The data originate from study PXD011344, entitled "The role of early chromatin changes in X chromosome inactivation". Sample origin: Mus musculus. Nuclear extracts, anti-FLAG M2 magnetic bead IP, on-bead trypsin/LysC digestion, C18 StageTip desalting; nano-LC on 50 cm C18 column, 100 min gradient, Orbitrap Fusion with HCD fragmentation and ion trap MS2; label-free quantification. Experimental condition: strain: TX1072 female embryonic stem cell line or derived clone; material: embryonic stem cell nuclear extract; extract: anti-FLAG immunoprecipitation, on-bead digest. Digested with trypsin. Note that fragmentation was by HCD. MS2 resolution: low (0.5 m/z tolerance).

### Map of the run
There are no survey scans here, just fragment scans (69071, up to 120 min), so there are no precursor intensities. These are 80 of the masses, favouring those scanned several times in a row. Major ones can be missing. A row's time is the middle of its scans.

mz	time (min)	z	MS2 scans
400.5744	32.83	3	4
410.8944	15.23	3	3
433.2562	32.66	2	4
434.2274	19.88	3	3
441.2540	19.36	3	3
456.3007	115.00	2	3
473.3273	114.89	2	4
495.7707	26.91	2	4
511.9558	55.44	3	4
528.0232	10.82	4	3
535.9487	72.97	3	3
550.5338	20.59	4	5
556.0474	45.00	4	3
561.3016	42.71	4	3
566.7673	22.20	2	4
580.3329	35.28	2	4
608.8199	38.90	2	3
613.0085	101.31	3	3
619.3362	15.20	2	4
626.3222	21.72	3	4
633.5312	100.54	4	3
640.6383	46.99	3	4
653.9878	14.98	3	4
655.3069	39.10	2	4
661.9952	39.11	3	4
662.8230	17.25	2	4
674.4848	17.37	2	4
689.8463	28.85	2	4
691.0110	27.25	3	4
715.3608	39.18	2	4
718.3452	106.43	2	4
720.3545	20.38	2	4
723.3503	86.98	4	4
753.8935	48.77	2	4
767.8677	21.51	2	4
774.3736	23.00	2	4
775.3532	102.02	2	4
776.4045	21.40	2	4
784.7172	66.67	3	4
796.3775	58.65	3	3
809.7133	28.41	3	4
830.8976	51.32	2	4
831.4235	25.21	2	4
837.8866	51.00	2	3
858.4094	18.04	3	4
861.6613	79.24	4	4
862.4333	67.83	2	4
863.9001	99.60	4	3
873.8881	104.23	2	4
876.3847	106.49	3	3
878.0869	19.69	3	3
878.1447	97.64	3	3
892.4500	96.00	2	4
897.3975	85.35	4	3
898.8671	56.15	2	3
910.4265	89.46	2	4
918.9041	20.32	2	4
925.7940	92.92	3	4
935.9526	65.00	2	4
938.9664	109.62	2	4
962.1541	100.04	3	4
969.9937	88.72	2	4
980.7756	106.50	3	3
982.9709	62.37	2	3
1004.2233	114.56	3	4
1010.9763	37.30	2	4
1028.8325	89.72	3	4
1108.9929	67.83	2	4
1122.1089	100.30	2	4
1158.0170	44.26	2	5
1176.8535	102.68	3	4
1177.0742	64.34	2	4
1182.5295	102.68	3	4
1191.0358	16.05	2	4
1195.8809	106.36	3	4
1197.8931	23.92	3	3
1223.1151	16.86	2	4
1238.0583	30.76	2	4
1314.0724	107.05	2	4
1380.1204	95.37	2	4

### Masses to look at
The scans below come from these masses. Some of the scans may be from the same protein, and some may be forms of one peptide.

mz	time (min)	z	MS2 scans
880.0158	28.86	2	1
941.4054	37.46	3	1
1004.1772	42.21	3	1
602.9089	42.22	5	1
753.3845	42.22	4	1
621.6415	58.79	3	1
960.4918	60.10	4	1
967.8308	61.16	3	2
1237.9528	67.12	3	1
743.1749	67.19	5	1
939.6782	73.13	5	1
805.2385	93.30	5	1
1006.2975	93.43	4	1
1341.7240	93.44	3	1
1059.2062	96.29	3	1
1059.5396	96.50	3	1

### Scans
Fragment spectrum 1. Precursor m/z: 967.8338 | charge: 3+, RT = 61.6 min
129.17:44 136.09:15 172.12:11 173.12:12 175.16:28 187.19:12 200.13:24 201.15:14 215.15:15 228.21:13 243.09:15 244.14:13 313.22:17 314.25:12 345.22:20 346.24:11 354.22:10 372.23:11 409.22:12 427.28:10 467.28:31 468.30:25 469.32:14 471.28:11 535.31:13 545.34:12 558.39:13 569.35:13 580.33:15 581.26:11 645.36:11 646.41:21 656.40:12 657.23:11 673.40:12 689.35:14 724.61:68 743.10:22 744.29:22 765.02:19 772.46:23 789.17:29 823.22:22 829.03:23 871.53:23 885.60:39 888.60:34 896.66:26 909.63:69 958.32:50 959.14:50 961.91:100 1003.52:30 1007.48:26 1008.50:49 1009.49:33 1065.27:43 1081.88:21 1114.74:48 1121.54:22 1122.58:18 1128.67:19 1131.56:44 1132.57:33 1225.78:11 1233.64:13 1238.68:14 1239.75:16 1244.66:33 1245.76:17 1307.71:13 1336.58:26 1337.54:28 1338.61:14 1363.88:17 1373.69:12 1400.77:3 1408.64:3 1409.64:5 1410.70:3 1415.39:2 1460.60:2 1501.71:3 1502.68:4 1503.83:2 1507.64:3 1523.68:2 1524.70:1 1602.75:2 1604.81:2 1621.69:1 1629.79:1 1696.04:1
Candidates:
1. LTTDNKVIEEQKEQIQDLETQIER selected as M+1 (very high)
Source protein: A-kinase anchor protein 9 (Akap9, Q70FJ1)
Ion assignments: 175.16 (y1) | 187.19 (a2) | 215.15 (b2) | 467.28 (b12+++) | 545.34 (y4) | 645.36 (a6) | 646.41 (y5) | 656.40 (b6-NH3) | 673.40 (b6) | 765.02 (b13++) | 772.46 (b7) | 829.03 (b14++ or b21+++) | 885.60 (b15++ or b8) | 888.60 (y7) | 909.63 (b23+++) | 961.91 (parent-H2O+++) | 1003.52 (y8) | 1007.48 (b17++) | 1008.50 (y16++) | 1065.27 (y17++) | 1114.74 (y18++) | 1131.56 (y9) | 1132.57 (y9 isotope) | 1233.64 (b21-H2O++) | 1244.66 (y10) | 1245.76 (y10 isotope) | 1363.88 (b23++) | 1501.71 (y12) | 1629.79 (y13)

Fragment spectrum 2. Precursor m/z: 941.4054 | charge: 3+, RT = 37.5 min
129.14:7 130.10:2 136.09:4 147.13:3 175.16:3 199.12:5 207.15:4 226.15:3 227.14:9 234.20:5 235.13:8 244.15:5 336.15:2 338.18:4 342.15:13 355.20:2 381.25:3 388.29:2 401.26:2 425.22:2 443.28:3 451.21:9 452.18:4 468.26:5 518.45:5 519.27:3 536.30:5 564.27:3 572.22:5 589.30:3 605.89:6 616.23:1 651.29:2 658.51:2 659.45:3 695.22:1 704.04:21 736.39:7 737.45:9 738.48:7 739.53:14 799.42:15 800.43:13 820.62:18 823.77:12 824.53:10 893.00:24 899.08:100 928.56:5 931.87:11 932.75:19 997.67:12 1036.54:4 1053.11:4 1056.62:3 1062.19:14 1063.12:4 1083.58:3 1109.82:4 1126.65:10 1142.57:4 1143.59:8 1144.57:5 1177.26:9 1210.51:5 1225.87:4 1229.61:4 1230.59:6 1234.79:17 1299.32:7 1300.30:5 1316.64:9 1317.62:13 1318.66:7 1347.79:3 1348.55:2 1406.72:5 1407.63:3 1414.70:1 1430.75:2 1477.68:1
Candidates:
1. GAPEDTEEEEEEAPVSSHYFANQTR (very high)
Source protein: RecQ-like DNA helicase BLM (Blm, O88700)
Ion assignments: 129.14 (b2) | 136.09 (imm. Y) | 175.16 (y1) | 226.15 (b3) | 355.20 (b4) | 518.45 (y4) | 589.30 (y5) | 605.89 (y10++) | 704.04 (y12++) | 736.39 (y6) | 739.53 (y13++) | 823.77 (y21+++) | 899.08 (y23+++) | 932.75 (y16++) | 997.67 (y17++) | 1036.54 (y8) | 1062.19 (y18++) | 1126.65 (y19++) | 1177.26 (y20++) | 1210.51 (y10) | 1234.79 (y21++) | 1299.32 (y22++) | 1347.79 (y23++) | 1406.72 (y12) | 1407.63 (y12 isotope) | 1477.68 (y13)

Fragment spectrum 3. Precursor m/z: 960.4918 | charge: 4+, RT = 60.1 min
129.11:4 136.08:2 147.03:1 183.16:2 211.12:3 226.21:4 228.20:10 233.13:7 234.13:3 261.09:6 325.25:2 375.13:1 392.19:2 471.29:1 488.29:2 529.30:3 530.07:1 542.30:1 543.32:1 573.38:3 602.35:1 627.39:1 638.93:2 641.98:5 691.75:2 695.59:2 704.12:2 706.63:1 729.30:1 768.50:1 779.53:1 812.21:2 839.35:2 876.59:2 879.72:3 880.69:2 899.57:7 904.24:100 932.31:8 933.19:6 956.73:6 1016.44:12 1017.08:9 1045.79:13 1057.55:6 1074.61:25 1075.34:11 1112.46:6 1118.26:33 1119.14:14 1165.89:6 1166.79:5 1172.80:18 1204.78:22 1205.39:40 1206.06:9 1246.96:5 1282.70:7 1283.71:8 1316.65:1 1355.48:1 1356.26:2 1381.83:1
Candidates:
1. INPYMSSPCHIEMILTEKEQIVPKPEEEVAQKK (very high)
Source protein: Large ribosomal subunit protein uL22 (Rpl17, Q9CPR4)
Ion assignments: 129.11 (y1-H2O) | 211.12 (b2-NH3) | 228.20 (b2) | 529.30 (y9++) | 573.38 (y5) | 641.98 (y11++) | 876.59 (y15++) | 904.24 (y23+++) | 1016.44 (y26+++) | 1057.55 (y9) | 1074.61 (y28+++) | 1118.26 (y29+++) | 1204.78 (y31+++) | 1282.70 (y11)

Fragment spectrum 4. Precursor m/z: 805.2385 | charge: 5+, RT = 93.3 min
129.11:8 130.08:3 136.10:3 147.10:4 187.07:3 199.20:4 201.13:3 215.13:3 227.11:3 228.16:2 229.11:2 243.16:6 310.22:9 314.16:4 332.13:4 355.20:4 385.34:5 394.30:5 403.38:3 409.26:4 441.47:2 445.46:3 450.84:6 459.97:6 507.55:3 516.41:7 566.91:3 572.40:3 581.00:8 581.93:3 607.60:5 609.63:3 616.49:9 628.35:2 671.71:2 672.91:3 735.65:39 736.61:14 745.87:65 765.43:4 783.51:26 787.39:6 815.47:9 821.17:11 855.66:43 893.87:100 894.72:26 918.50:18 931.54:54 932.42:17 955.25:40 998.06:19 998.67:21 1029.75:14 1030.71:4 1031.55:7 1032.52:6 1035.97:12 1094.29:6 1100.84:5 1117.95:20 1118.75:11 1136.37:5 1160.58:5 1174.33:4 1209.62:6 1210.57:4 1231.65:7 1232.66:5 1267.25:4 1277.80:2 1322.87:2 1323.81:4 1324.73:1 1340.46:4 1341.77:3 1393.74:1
Candidates:
1. KDGSASGTTLLEALDCILPPTRPTDKPLRLPLQDVYK (high)
Source protein: Elongation factor 1-alpha 1 (Eef1a1, P10126)
Ion assignments: 129.11 (y1-H2O) | 136.10 (imm. Y) | 147.10 (y1) | 227.11 (b2-NH3) | 310.22 (y2) | 403.38 (b9++) | 409.26 (y3) | 459.97 (b10++) | 516.41 (b11++) | 581.00 (b12++) | 616.49 (b13++) | 672.91 (b14++) | 735.65 (y12++) | 745.87 (y19+++) | 765.43 (y6) | 783.51 (y20+++) | 787.39 (b9-H2O) | 821.17 (y21+++) | 893.87 (y23+++) | 918.50 (b10) | 931.54 (y24+++) | 955.25 (y25+++) | 998.06 (y26+++) | 1029.75 (y27-H2O+++) | 1031.55 (b11) | 1032.52 (b11 isotope) | 1035.97 (y27+++) | 1117.95 (y19++) | 1160.58 (b12) | 1174.33 (y20++) | 1231.65 (b13) | 1232.66 (b13 isotope) | 1323.81 (y11-H2O) | 1324.73 (y11-H2O isotope) | 1341.77 (y11)

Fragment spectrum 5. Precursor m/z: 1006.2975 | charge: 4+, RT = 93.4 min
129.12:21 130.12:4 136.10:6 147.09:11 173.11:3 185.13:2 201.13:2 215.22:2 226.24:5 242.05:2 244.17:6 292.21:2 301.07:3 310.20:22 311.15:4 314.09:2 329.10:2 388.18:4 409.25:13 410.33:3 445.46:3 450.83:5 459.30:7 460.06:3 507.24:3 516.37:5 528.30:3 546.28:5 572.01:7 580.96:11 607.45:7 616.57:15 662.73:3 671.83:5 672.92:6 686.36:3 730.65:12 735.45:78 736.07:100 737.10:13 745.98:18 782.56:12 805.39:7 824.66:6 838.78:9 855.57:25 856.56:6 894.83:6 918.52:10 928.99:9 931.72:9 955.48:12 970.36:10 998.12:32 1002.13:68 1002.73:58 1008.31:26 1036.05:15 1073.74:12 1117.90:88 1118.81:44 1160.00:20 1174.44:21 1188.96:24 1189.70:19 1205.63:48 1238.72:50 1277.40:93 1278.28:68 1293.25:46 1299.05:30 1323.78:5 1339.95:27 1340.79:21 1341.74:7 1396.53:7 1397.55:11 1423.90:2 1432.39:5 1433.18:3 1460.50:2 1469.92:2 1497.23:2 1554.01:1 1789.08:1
The same neutral mass as scan 4, at another charge and at about the same time. The peaks in common include scan 4's y1, y2, y3, y12++, y19++, y20++, y26+++ and y27+++.
Candidates:
1. KDGSASGTTLLEALDCILPPTRPTDKPLRLPLQDVYK (very high)
Source protein: Elongation factor 1-alpha 1 (Eef1a1, P10126)
Ion assignments: 129.12 (y1-H2O) | 136.10 (imm. Y) | 147.09 (y1) | 226.24 (b2-H2O) | 244.17 (b2) | 292.21 (y2-H2O) | 301.07 (b3) | 310.20 (y2) | 388.18 (b4) | 409.25 (y3) | 410.33 (y3 isotope) | 459.30 (b5) | 516.37 (b11++) | 528.30 (b6-H2O) | 546.28 (b6) | 580.96 (b12++) | 616.57 (b13++) | 672.92 (b14++) | 686.36 (b8-H2O) | 730.65 (b15++) | 735.45 (y12++) | 805.39 (b9) | 838.78 (b17++) | 855.57 (y22+++) | 918.52 (b10) | 970.36 (y16++) | 998.12 (y26+++) | 1002.13 (parent-H2O++++) | 1036.05 (y27+++) | 1073.74 (y28+++) | 1117.90 (y19++) | 1160.00 (y31+++ or b23-H2O++) | 1174.44 (y20++) | 1188.96 (y32+++) | 1205.63 (b34+++) | 1238.72 (b35+++) | 1277.40 (b25++) | 1299.05 (y36+++) | 1323.78 (y11-H2O) | 1339.95 (y23++) | 1396.53 (y24++) | 1469.92 (y12) | 1789.08 (b18)

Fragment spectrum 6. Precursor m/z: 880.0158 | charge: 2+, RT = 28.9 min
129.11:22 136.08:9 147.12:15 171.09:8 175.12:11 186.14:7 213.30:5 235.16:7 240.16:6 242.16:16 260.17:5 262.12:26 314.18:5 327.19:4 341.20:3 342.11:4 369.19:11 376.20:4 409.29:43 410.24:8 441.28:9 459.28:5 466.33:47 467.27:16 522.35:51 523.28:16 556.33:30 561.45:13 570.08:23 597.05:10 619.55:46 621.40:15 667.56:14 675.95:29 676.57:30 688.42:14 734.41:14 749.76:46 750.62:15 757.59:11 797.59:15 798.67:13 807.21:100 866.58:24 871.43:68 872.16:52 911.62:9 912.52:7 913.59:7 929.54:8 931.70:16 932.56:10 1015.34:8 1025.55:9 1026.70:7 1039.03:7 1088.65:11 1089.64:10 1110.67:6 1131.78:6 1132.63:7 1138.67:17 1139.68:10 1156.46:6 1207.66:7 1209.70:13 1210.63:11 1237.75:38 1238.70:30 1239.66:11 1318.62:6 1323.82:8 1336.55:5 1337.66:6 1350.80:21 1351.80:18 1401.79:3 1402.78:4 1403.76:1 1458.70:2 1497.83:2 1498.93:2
Candidates:
1. GKVRDKLNNLVLFDK (very high)
Source protein: Small ribosomal subunit protein eS25 (Rps25, P62852)
Ion assignments: 129.11 (y1-H2O) | 147.12 (y1) | 186.14 (b2) | 262.12 (y2) | 409.29 (y3) | 410.24 (y3 isotope) | 441.28 (b4) | 522.35 (y4) | 523.28 (y4 isotope) | 556.33 (b5) | 570.08 (b10++) | 619.55 (b11++) | 621.40 (y5) | 675.95 (b12++) | 734.41 (y6) | 749.76 (b13++) | 797.59 (b7) | 807.21 (b14++) | 871.43 (parent-H2O++) | 911.62 (b8) | 1025.55 (b9) | 1110.67 (a10) | 1138.67 (b10) | 1139.68 (b10 isotope) | 1237.75 (b11) | 1238.70 (b11 isotope) | 1318.62 (y11) | 1350.80 (b12) | 1351.80 (b12 isotope) | 1497.83 (b13) | 1498.93 (b13 isotope)

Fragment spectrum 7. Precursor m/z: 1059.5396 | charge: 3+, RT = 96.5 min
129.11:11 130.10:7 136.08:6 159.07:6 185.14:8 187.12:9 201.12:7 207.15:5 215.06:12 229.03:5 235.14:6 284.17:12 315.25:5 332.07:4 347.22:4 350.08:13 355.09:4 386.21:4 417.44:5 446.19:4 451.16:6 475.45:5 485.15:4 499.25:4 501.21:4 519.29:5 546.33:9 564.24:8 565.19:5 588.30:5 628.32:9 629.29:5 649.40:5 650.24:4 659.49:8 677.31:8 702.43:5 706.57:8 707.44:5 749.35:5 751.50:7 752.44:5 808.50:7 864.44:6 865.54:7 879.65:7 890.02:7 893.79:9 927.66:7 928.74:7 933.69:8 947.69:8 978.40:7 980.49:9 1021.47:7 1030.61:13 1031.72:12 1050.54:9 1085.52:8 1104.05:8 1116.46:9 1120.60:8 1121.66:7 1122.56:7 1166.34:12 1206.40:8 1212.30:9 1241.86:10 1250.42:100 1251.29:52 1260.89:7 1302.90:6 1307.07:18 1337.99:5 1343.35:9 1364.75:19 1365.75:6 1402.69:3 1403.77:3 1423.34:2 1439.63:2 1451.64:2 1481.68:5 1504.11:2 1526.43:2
Candidates:
1. LTSFDIPATYLTGDKTDSEAAN[Deamidated]IYLQLSK (low)
2. LTSFDIPATYLTGDKTDSEAANIYLQLSK selected as M+1 (very low)
The extra dalton could be deamidation or an isotope peak.
Source protein: RecQ-like DNA helicase BLM (Blm, O88700), if the peptide is right
Ion assignments under the best match: 129.11 (y1-H2O) | 136.08 (imm. Y) | 187.12 (a2) | 215.06 (b2) | 284.17 (b3-H2O) | 347.22 (y3) | 564.24 (b5) | 588.30 (y5) | 677.31 (b6) | 751.50 (y6) | 864.44 (y7) | 927.66 (y17++) | 1050.54 (y9) | 1116.46 (y20++) | 1166.34 (y21++) | 1250.42 (y23++) | 1307.07 (y24++) | 1364.75 (y25++) | 1481.68 (y27++)

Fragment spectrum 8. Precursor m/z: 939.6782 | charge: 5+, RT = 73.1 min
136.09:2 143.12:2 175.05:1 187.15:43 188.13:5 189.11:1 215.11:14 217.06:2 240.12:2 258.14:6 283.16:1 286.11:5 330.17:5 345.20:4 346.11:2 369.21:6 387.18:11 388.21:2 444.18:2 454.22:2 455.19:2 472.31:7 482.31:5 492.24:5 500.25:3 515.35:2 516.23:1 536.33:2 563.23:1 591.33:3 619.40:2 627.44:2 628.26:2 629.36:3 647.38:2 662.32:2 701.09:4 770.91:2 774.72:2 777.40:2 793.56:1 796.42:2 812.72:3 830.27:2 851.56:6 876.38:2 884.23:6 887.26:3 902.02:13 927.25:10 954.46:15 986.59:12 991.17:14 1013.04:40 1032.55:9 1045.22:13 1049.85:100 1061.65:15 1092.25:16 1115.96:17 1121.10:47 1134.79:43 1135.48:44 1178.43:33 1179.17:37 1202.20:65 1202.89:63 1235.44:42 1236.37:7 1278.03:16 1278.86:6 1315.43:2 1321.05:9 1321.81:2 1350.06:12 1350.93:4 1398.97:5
Candidates: none found

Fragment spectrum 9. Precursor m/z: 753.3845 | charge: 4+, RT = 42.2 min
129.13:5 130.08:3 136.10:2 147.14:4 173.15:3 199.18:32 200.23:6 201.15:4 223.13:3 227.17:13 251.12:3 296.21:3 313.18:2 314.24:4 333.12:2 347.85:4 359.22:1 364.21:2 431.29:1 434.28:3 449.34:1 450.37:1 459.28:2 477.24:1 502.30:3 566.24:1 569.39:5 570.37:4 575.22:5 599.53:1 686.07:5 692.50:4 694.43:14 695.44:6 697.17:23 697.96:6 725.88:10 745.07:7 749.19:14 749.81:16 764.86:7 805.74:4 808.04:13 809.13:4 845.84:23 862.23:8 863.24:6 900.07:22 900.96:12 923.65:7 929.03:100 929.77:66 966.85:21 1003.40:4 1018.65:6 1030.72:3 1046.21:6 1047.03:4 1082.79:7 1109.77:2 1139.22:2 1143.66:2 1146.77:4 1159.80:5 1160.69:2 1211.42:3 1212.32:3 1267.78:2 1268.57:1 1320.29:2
Candidates:
1. LLSYLEKQALEHKDRDDYVPYTGEK (very high)
Source protein: Tropomodulin-3 (Tmod3, Q9JHJ0)
Ion assignments: 129.13 (y1-H2O) | 136.10 (imm. Y) | 147.14 (y1) | 199.18 (a2) | 227.17 (b2) | 296.21 (b3-H2O) | 314.24 (b3) | 333.12 (y3) | 347.85 (y6++) | 434.28 (y4) | 477.24 (b4) | 694.43 (y6) | 695.44 (y6 isotope) | 749.19 (parent-H2O++++) | 808.04 (y20+++) | 845.84 (y21+++) | 862.23 (y14++) | 900.07 (y22+++) | 929.03 (y23+++) | 966.85 (y24+++) | 1082.79 (y18++) | 1109.77 (b18++) | 1146.77 (y19++) | 1159.80 (b10) | 1160.69 (b10 isotope) | 1211.42 (y20++) | 1267.78 (y21++)

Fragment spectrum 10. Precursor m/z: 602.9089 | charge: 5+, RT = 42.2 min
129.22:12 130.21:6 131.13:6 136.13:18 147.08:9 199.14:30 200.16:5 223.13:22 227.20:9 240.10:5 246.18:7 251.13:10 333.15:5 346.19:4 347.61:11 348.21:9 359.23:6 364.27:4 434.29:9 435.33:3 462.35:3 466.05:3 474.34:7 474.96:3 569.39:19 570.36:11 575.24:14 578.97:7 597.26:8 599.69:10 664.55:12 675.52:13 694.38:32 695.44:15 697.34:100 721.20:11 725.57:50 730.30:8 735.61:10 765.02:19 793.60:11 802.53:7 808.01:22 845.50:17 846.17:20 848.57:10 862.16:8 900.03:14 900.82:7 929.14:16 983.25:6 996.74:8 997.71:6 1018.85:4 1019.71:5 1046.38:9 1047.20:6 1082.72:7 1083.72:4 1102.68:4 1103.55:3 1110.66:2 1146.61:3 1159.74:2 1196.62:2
Same neutral mass as scan 9, in a different charge state and at about the same time. Recurring here: scan 9's y6++, y14++, y18++, y19++, y20+++, y21+++, y22+++ and y23+++.
Candidates:
1. LLSYLEKQALEHKDRDDYVPYTGEK (very high)
Source protein: Tropomodulin-3 (Tmod3, Q9JHJ0)
Ion assignments: 129.22 (y1-H2O) | 136.13 (imm. Y) | 147.08 (y1) | 199.14 (a2) | 227.20 (b2) | 333.15 (y3) | 347.61 (y6++) | 434.29 (y4) | 435.33 (y4 isotope) | 575.24 (y14+++) | 597.26 (y5) | 599.69 (parent-H2O^5) | 694.38 (y6) | 695.44 (y6 isotope) | 765.02 (y19+++) | 793.60 (y13++ or y7) | 808.01 (y20+++) | 845.50 (y21+++) | 862.16 (y14++) | 900.03 (y22+++) | 929.14 (y23+++) | 983.25 (y16++) | 1046.38 (b9) | 1047.20 (b9 isotope) | 1082.72 (y18++) | 1146.61 (y19++) | 1159.74 (b10)

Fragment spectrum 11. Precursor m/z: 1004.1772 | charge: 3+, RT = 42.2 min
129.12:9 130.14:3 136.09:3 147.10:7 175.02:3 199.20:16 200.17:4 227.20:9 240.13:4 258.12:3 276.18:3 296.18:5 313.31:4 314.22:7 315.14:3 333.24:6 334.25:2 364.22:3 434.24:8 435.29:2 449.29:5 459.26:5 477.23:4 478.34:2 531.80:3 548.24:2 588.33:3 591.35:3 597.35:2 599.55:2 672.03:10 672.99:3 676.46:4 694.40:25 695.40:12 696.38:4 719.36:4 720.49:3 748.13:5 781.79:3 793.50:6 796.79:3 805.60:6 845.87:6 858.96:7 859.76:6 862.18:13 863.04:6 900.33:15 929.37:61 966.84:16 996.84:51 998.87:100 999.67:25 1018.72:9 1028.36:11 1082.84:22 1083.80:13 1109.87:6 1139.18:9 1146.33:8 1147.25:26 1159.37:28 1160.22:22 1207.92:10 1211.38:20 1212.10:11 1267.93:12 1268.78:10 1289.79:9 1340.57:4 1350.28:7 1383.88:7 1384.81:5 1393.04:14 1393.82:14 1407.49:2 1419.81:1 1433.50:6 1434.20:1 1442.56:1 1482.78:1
The same neutral mass as scan 9, at another charge and at about the same time. Shared peaks include that scan's y4, y6, y14++, y18++, y19++, y20++, y21++ and y24+++.
Candidates:
1. LLSYLEKQALEHKDRDDYVPYTGEK (very high)
Source protein: Tropomodulin-3 (Tmod3, Q9JHJ0)
Ion assignments: 129.12 (y1-H2O) | 136.09 (imm. Y) | 147.10 (y1) | 199.20 (a2) | 227.20 (b2) | 258.12 (y2-H2O) | 276.18 (y2) | 296.18 (b3-H2O) | 314.22 (b3) | 333.24 (y3) | 434.24 (y4) | 435.29 (y4 isotope) | 449.29 (a4) | 459.26 (b4-H2O) | 477.23 (b4) | 597.35 (y5) | 672.03 (y11++) | 676.46 (y6-H2O) | 694.40 (y6) | 695.40 (y6 isotope) | 719.36 (b6) | 862.18 (y14++) | 966.84 (y24+++) | 1018.72 (y17++) | 1028.36 (b17++) | 1082.84 (y18++) | 1146.33 (y19++) | 1159.37 (b19++) | 1207.92 (b20++) | 1211.38 (y20++) | 1267.93 (y21++) | 1393.04 (y23++)

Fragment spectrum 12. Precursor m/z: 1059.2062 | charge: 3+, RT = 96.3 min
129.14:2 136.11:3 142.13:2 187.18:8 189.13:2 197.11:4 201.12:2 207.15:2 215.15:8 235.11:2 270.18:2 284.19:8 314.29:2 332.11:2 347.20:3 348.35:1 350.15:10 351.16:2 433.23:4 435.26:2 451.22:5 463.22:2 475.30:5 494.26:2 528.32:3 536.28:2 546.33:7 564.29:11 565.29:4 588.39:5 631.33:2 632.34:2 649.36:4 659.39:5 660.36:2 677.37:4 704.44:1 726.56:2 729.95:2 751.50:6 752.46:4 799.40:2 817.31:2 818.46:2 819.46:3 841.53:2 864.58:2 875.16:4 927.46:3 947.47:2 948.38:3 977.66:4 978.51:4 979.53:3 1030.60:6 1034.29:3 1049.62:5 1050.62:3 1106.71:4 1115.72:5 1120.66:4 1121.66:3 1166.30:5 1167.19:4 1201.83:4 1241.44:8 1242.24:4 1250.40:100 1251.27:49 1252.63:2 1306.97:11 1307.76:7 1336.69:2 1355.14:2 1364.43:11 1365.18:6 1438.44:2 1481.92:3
Candidates:
1. LTSFDIPATYLTGDKTDSEAANIYLQLSK (very high)
Source protein: RecQ-like DNA helicase BLM (Blm, O88700)
Ion assignments: 129.14 (y1-H2O) | 136.11 (imm. Y) | 187.18 (a2) | 197.11 (b2-H2O) | 215.15 (b2) | 284.19 (b3-H2O) | 347.20 (y3) | 475.30 (y4) | 536.28 (a5) | 564.29 (b5) | 565.29 (b5 isotope) | 588.39 (y5) | 649.36 (a6) | 659.39 (b6-H2O) | 660.36 (b6-H2O isotope) | 677.37 (b6) | 751.50 (y6) | 864.58 (y7) | 977.66 (y18++) | 978.51 (y8) | 979.53 (y8 isotope) | 1034.29 (y19++) | 1049.62 (y9) | 1050.62 (y9 isotope) | 1115.72 (y20++) | 1120.66 (y10) | 1121.66 (y10 isotope) | 1166.30 (y21++) | 1201.83 (y22++) | 1250.40 (y23++) | 1306.97 (y24++) | 1336.69 (y12) | 1364.43 (y25++)

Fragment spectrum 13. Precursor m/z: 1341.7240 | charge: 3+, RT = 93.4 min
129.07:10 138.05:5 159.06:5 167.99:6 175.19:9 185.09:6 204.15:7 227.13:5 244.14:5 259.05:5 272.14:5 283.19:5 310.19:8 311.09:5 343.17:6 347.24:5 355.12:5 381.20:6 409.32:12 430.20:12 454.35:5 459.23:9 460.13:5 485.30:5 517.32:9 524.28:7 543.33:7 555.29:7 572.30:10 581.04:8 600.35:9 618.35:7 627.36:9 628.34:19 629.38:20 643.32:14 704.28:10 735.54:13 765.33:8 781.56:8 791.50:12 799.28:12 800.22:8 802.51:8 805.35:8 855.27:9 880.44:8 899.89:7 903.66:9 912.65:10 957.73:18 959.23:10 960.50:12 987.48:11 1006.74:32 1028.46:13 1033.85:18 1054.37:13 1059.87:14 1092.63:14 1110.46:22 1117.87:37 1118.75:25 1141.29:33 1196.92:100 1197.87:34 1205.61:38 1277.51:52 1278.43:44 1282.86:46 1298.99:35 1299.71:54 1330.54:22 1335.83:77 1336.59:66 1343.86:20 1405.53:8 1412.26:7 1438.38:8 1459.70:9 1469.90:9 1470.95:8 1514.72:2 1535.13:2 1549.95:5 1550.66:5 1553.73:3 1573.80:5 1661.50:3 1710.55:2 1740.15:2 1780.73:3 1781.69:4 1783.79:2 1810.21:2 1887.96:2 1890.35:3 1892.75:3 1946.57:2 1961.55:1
Candidates: unidentified

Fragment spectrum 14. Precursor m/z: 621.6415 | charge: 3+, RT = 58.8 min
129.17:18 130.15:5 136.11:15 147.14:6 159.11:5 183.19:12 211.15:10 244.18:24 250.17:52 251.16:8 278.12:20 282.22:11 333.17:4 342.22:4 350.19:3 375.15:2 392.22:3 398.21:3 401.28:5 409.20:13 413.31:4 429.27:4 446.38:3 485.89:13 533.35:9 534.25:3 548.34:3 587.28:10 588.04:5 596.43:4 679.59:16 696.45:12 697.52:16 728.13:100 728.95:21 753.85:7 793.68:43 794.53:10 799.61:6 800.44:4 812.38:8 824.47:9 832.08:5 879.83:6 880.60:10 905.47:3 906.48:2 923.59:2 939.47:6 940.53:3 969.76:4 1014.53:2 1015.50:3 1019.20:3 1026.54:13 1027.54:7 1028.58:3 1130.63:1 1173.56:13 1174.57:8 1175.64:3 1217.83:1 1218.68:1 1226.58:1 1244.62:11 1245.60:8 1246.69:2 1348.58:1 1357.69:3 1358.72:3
Candidates:
1. NYMPLAFSDKYSLGTR (very high)
Source protein: Isoform 2 of Dynactin subunit 4 (Dctn4, Q8CBY8-2)
Ion assignments: 136.11 (imm. Y) | 250.17 (a2) | 278.12 (b2) | 333.17 (y3) | 409.20 (b3) | 429.27 (y4-NH3) | 446.38 (y4) | 485.89 (y13+++) | 533.35 (y5) | 534.25 (y5 isotope) | 587.28 (y10++) | 679.59 (y12++) | 696.45 (y6) | 728.13 (y13++) | 793.68 (y14++) | 824.47 (y7) | 939.47 (y8) | 940.53 (y8 isotope) | 1026.54 (y9) | 1027.54 (y9 isotope) | 1173.56 (y10) | 1174.57 (y10 isotope) | 1244.62 (y11) | 1245.60 (y11 isotope) | 1357.69 (y12) | 1358.72 (y12 isotope)

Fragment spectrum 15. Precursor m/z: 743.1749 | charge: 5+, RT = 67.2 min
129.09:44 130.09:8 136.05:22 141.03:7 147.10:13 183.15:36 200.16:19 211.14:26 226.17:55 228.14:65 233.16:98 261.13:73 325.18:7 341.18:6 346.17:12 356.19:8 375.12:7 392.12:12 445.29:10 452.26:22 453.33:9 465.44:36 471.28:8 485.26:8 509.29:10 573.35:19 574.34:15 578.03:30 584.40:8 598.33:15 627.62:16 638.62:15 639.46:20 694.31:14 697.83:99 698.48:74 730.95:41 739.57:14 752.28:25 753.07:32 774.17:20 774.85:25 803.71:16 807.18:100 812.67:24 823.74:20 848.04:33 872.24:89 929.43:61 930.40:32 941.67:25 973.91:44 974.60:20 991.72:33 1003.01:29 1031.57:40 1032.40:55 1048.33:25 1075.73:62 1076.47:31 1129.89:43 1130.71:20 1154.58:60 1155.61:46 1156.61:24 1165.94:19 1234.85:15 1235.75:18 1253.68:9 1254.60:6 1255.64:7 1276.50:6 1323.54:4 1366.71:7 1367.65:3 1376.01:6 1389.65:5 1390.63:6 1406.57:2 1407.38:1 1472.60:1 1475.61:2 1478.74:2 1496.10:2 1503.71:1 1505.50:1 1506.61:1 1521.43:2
Candidates:
1. INPYMSSPCHIEMILTEKEQIVPKPEEEVAQK selected as M+1 (moderate)
2. INPYMSSPCHIEMILTEKEQ[Deamidated]IVPKPEEEVAQK (very low)
The extra dalton could be deamidation or an isotope peak.
Source protein: Large ribosomal subunit protein uL22 (Rpl17, Q9CPR4)
Ion assignments under the best match: 129.09 (y1-H2O) | 136.05 (imm. Y) | 147.10 (y1) | 200.16 (a2) | 211.14 (b2-NH3) | 228.14 (b2) | 325.18 (b3) | 346.17 (y3) | 445.29 (y4) | 465.44 (y8++) | 471.28 (b4-NH3) | 578.03 (y10++) | 627.62 (y11++ or y16+++) | 739.57 (parent-H2O^5) | 752.28 (b13++) | 812.67 (y14++) | 823.74 (y21+++) | 929.43 (y8) | 930.40 (y8 isotope) | 973.91 (y25+++) | 991.72 (y17++) | 1031.57 (y27+++) | 1048.33 (y18++) | 1129.89 (y29+++) | 1154.58 (y10) | 1155.61 (y10 isotope) | 1234.85 (y21++) | 1235.75 (y11-H2O) | 1253.68 (y11) | 1254.60 (y11 isotope) | 1366.71 (y12) | 1367.65 (y12 isotope) | 1503.71 (b13)

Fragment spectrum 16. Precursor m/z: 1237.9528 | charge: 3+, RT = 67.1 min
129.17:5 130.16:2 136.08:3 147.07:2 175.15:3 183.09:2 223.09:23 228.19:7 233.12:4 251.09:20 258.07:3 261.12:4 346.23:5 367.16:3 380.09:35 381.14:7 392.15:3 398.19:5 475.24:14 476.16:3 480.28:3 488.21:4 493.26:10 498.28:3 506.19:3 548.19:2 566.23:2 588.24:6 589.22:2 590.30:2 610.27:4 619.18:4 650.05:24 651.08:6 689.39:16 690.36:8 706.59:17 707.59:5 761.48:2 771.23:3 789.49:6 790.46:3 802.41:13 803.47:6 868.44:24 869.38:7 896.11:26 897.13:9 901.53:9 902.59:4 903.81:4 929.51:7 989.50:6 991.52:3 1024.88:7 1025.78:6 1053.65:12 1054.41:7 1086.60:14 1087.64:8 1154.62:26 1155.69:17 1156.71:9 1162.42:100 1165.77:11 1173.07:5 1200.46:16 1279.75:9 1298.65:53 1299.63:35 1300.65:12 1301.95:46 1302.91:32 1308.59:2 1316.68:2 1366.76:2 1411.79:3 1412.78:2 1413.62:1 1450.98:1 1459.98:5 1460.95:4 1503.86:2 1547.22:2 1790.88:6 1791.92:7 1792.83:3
Candidates:
1. INPYMSSPCHIEMILTEKEQIVPKPEEEVAQK selected as M+1 (moderate)
2. INPYMSSPCHIEMILTEKEQ[Deamidated]IVPKPEEEVAQK (very low)
The extra dalton could be deamidation or an isotope peak.
Source protein: Large ribosomal subunit protein uL22 (Rpl17, Q9CPR4), if the peptide is right
Ion assignments under the best match: 136.08 (imm. Y) | 147.07 (y1) | 223.09 (y4++) | 228.19 (b2) | 258.07 (y2-NH3) | 346.23 (y3) | 488.21 (b4) | 619.18 (b5) | 689.39 (b6-NH3) | 690.36 (b6-NH3 isotope) | 706.59 (b6) | 707.59 (b6 isotope) | 929.51 (y8) | 991.52 (y17++) | 1154.62 (y10) | 1155.69 (y10 isotope) | 1173.07 (b20++) | 1366.76 (y12) | 1459.98 (y25++)

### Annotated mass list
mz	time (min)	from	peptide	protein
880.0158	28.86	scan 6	GKVRDKLNNLVLFDK	Rps25
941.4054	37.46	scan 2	GAPEDTEEEEEEAPVSSHYFANQTR	Blm
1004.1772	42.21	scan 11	LLSYLEKQALEHKDRDDYVPYTGEK	Tmod3
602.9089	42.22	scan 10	LLSYLEKQALEHKDRDDYVPYTGEK	Tmod3
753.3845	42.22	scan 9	LLSYLEKQALEHKDRDDYVPYTGEK	Tmod3
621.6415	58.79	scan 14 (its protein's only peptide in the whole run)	NYMPLAFSDKYSLGTR	Dctn4 (rests on one peptide)
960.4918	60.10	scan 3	INPYMSSPCHIEMILTEKEQIVPKPEEEVAQKK	Rpl17
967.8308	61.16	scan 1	LTTDNKVIEEQKEQIQDLETQIER selected as M+1	Akap9
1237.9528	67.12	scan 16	INPYMSSPCHIEMILTEKEQIVPKPEEEVAQK selected as M+1 (uncertain)	Rpl17, if the peptide is right
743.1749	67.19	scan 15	INPYMSSPCHIEMILTEKEQIVPKPEEEVAQK selected as M+1 (uncertain)	Rpl17
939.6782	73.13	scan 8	no label	-
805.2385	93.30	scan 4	KDGSASGTTLLEALDCILPPTRPTDKPLRLPLQDVYK	Eef1a1
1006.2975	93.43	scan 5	KDGSASGTTLLEALDCILPPTRPTDKPLRLPLQDVYK	Eef1a1
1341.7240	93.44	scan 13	no label	-
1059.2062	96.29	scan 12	LTSFDIPATYLTGDKTDSEAANIYLQLSK	Blm
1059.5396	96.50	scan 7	LTSFDIPATYLTGDKTDSEAAN[Deamidated]IYLQLSK (only a guess)	Blm, if the peptide is right

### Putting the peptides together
- Scans 2 and 12: 2 peptides of RecQ-like DNA helicase BLM (Blm, O88700). These scans cover residues 735-763 and 1306-1330 of its 1416 residues. Scan 7 may belong here too.
- Scans 3 and 15: 2 peptides of Large ribosomal subunit protein uL22 (Rpl17, Q9CPR4). These scans cover residues 136-168 of its 184 residues. Scan 16 may belong here too.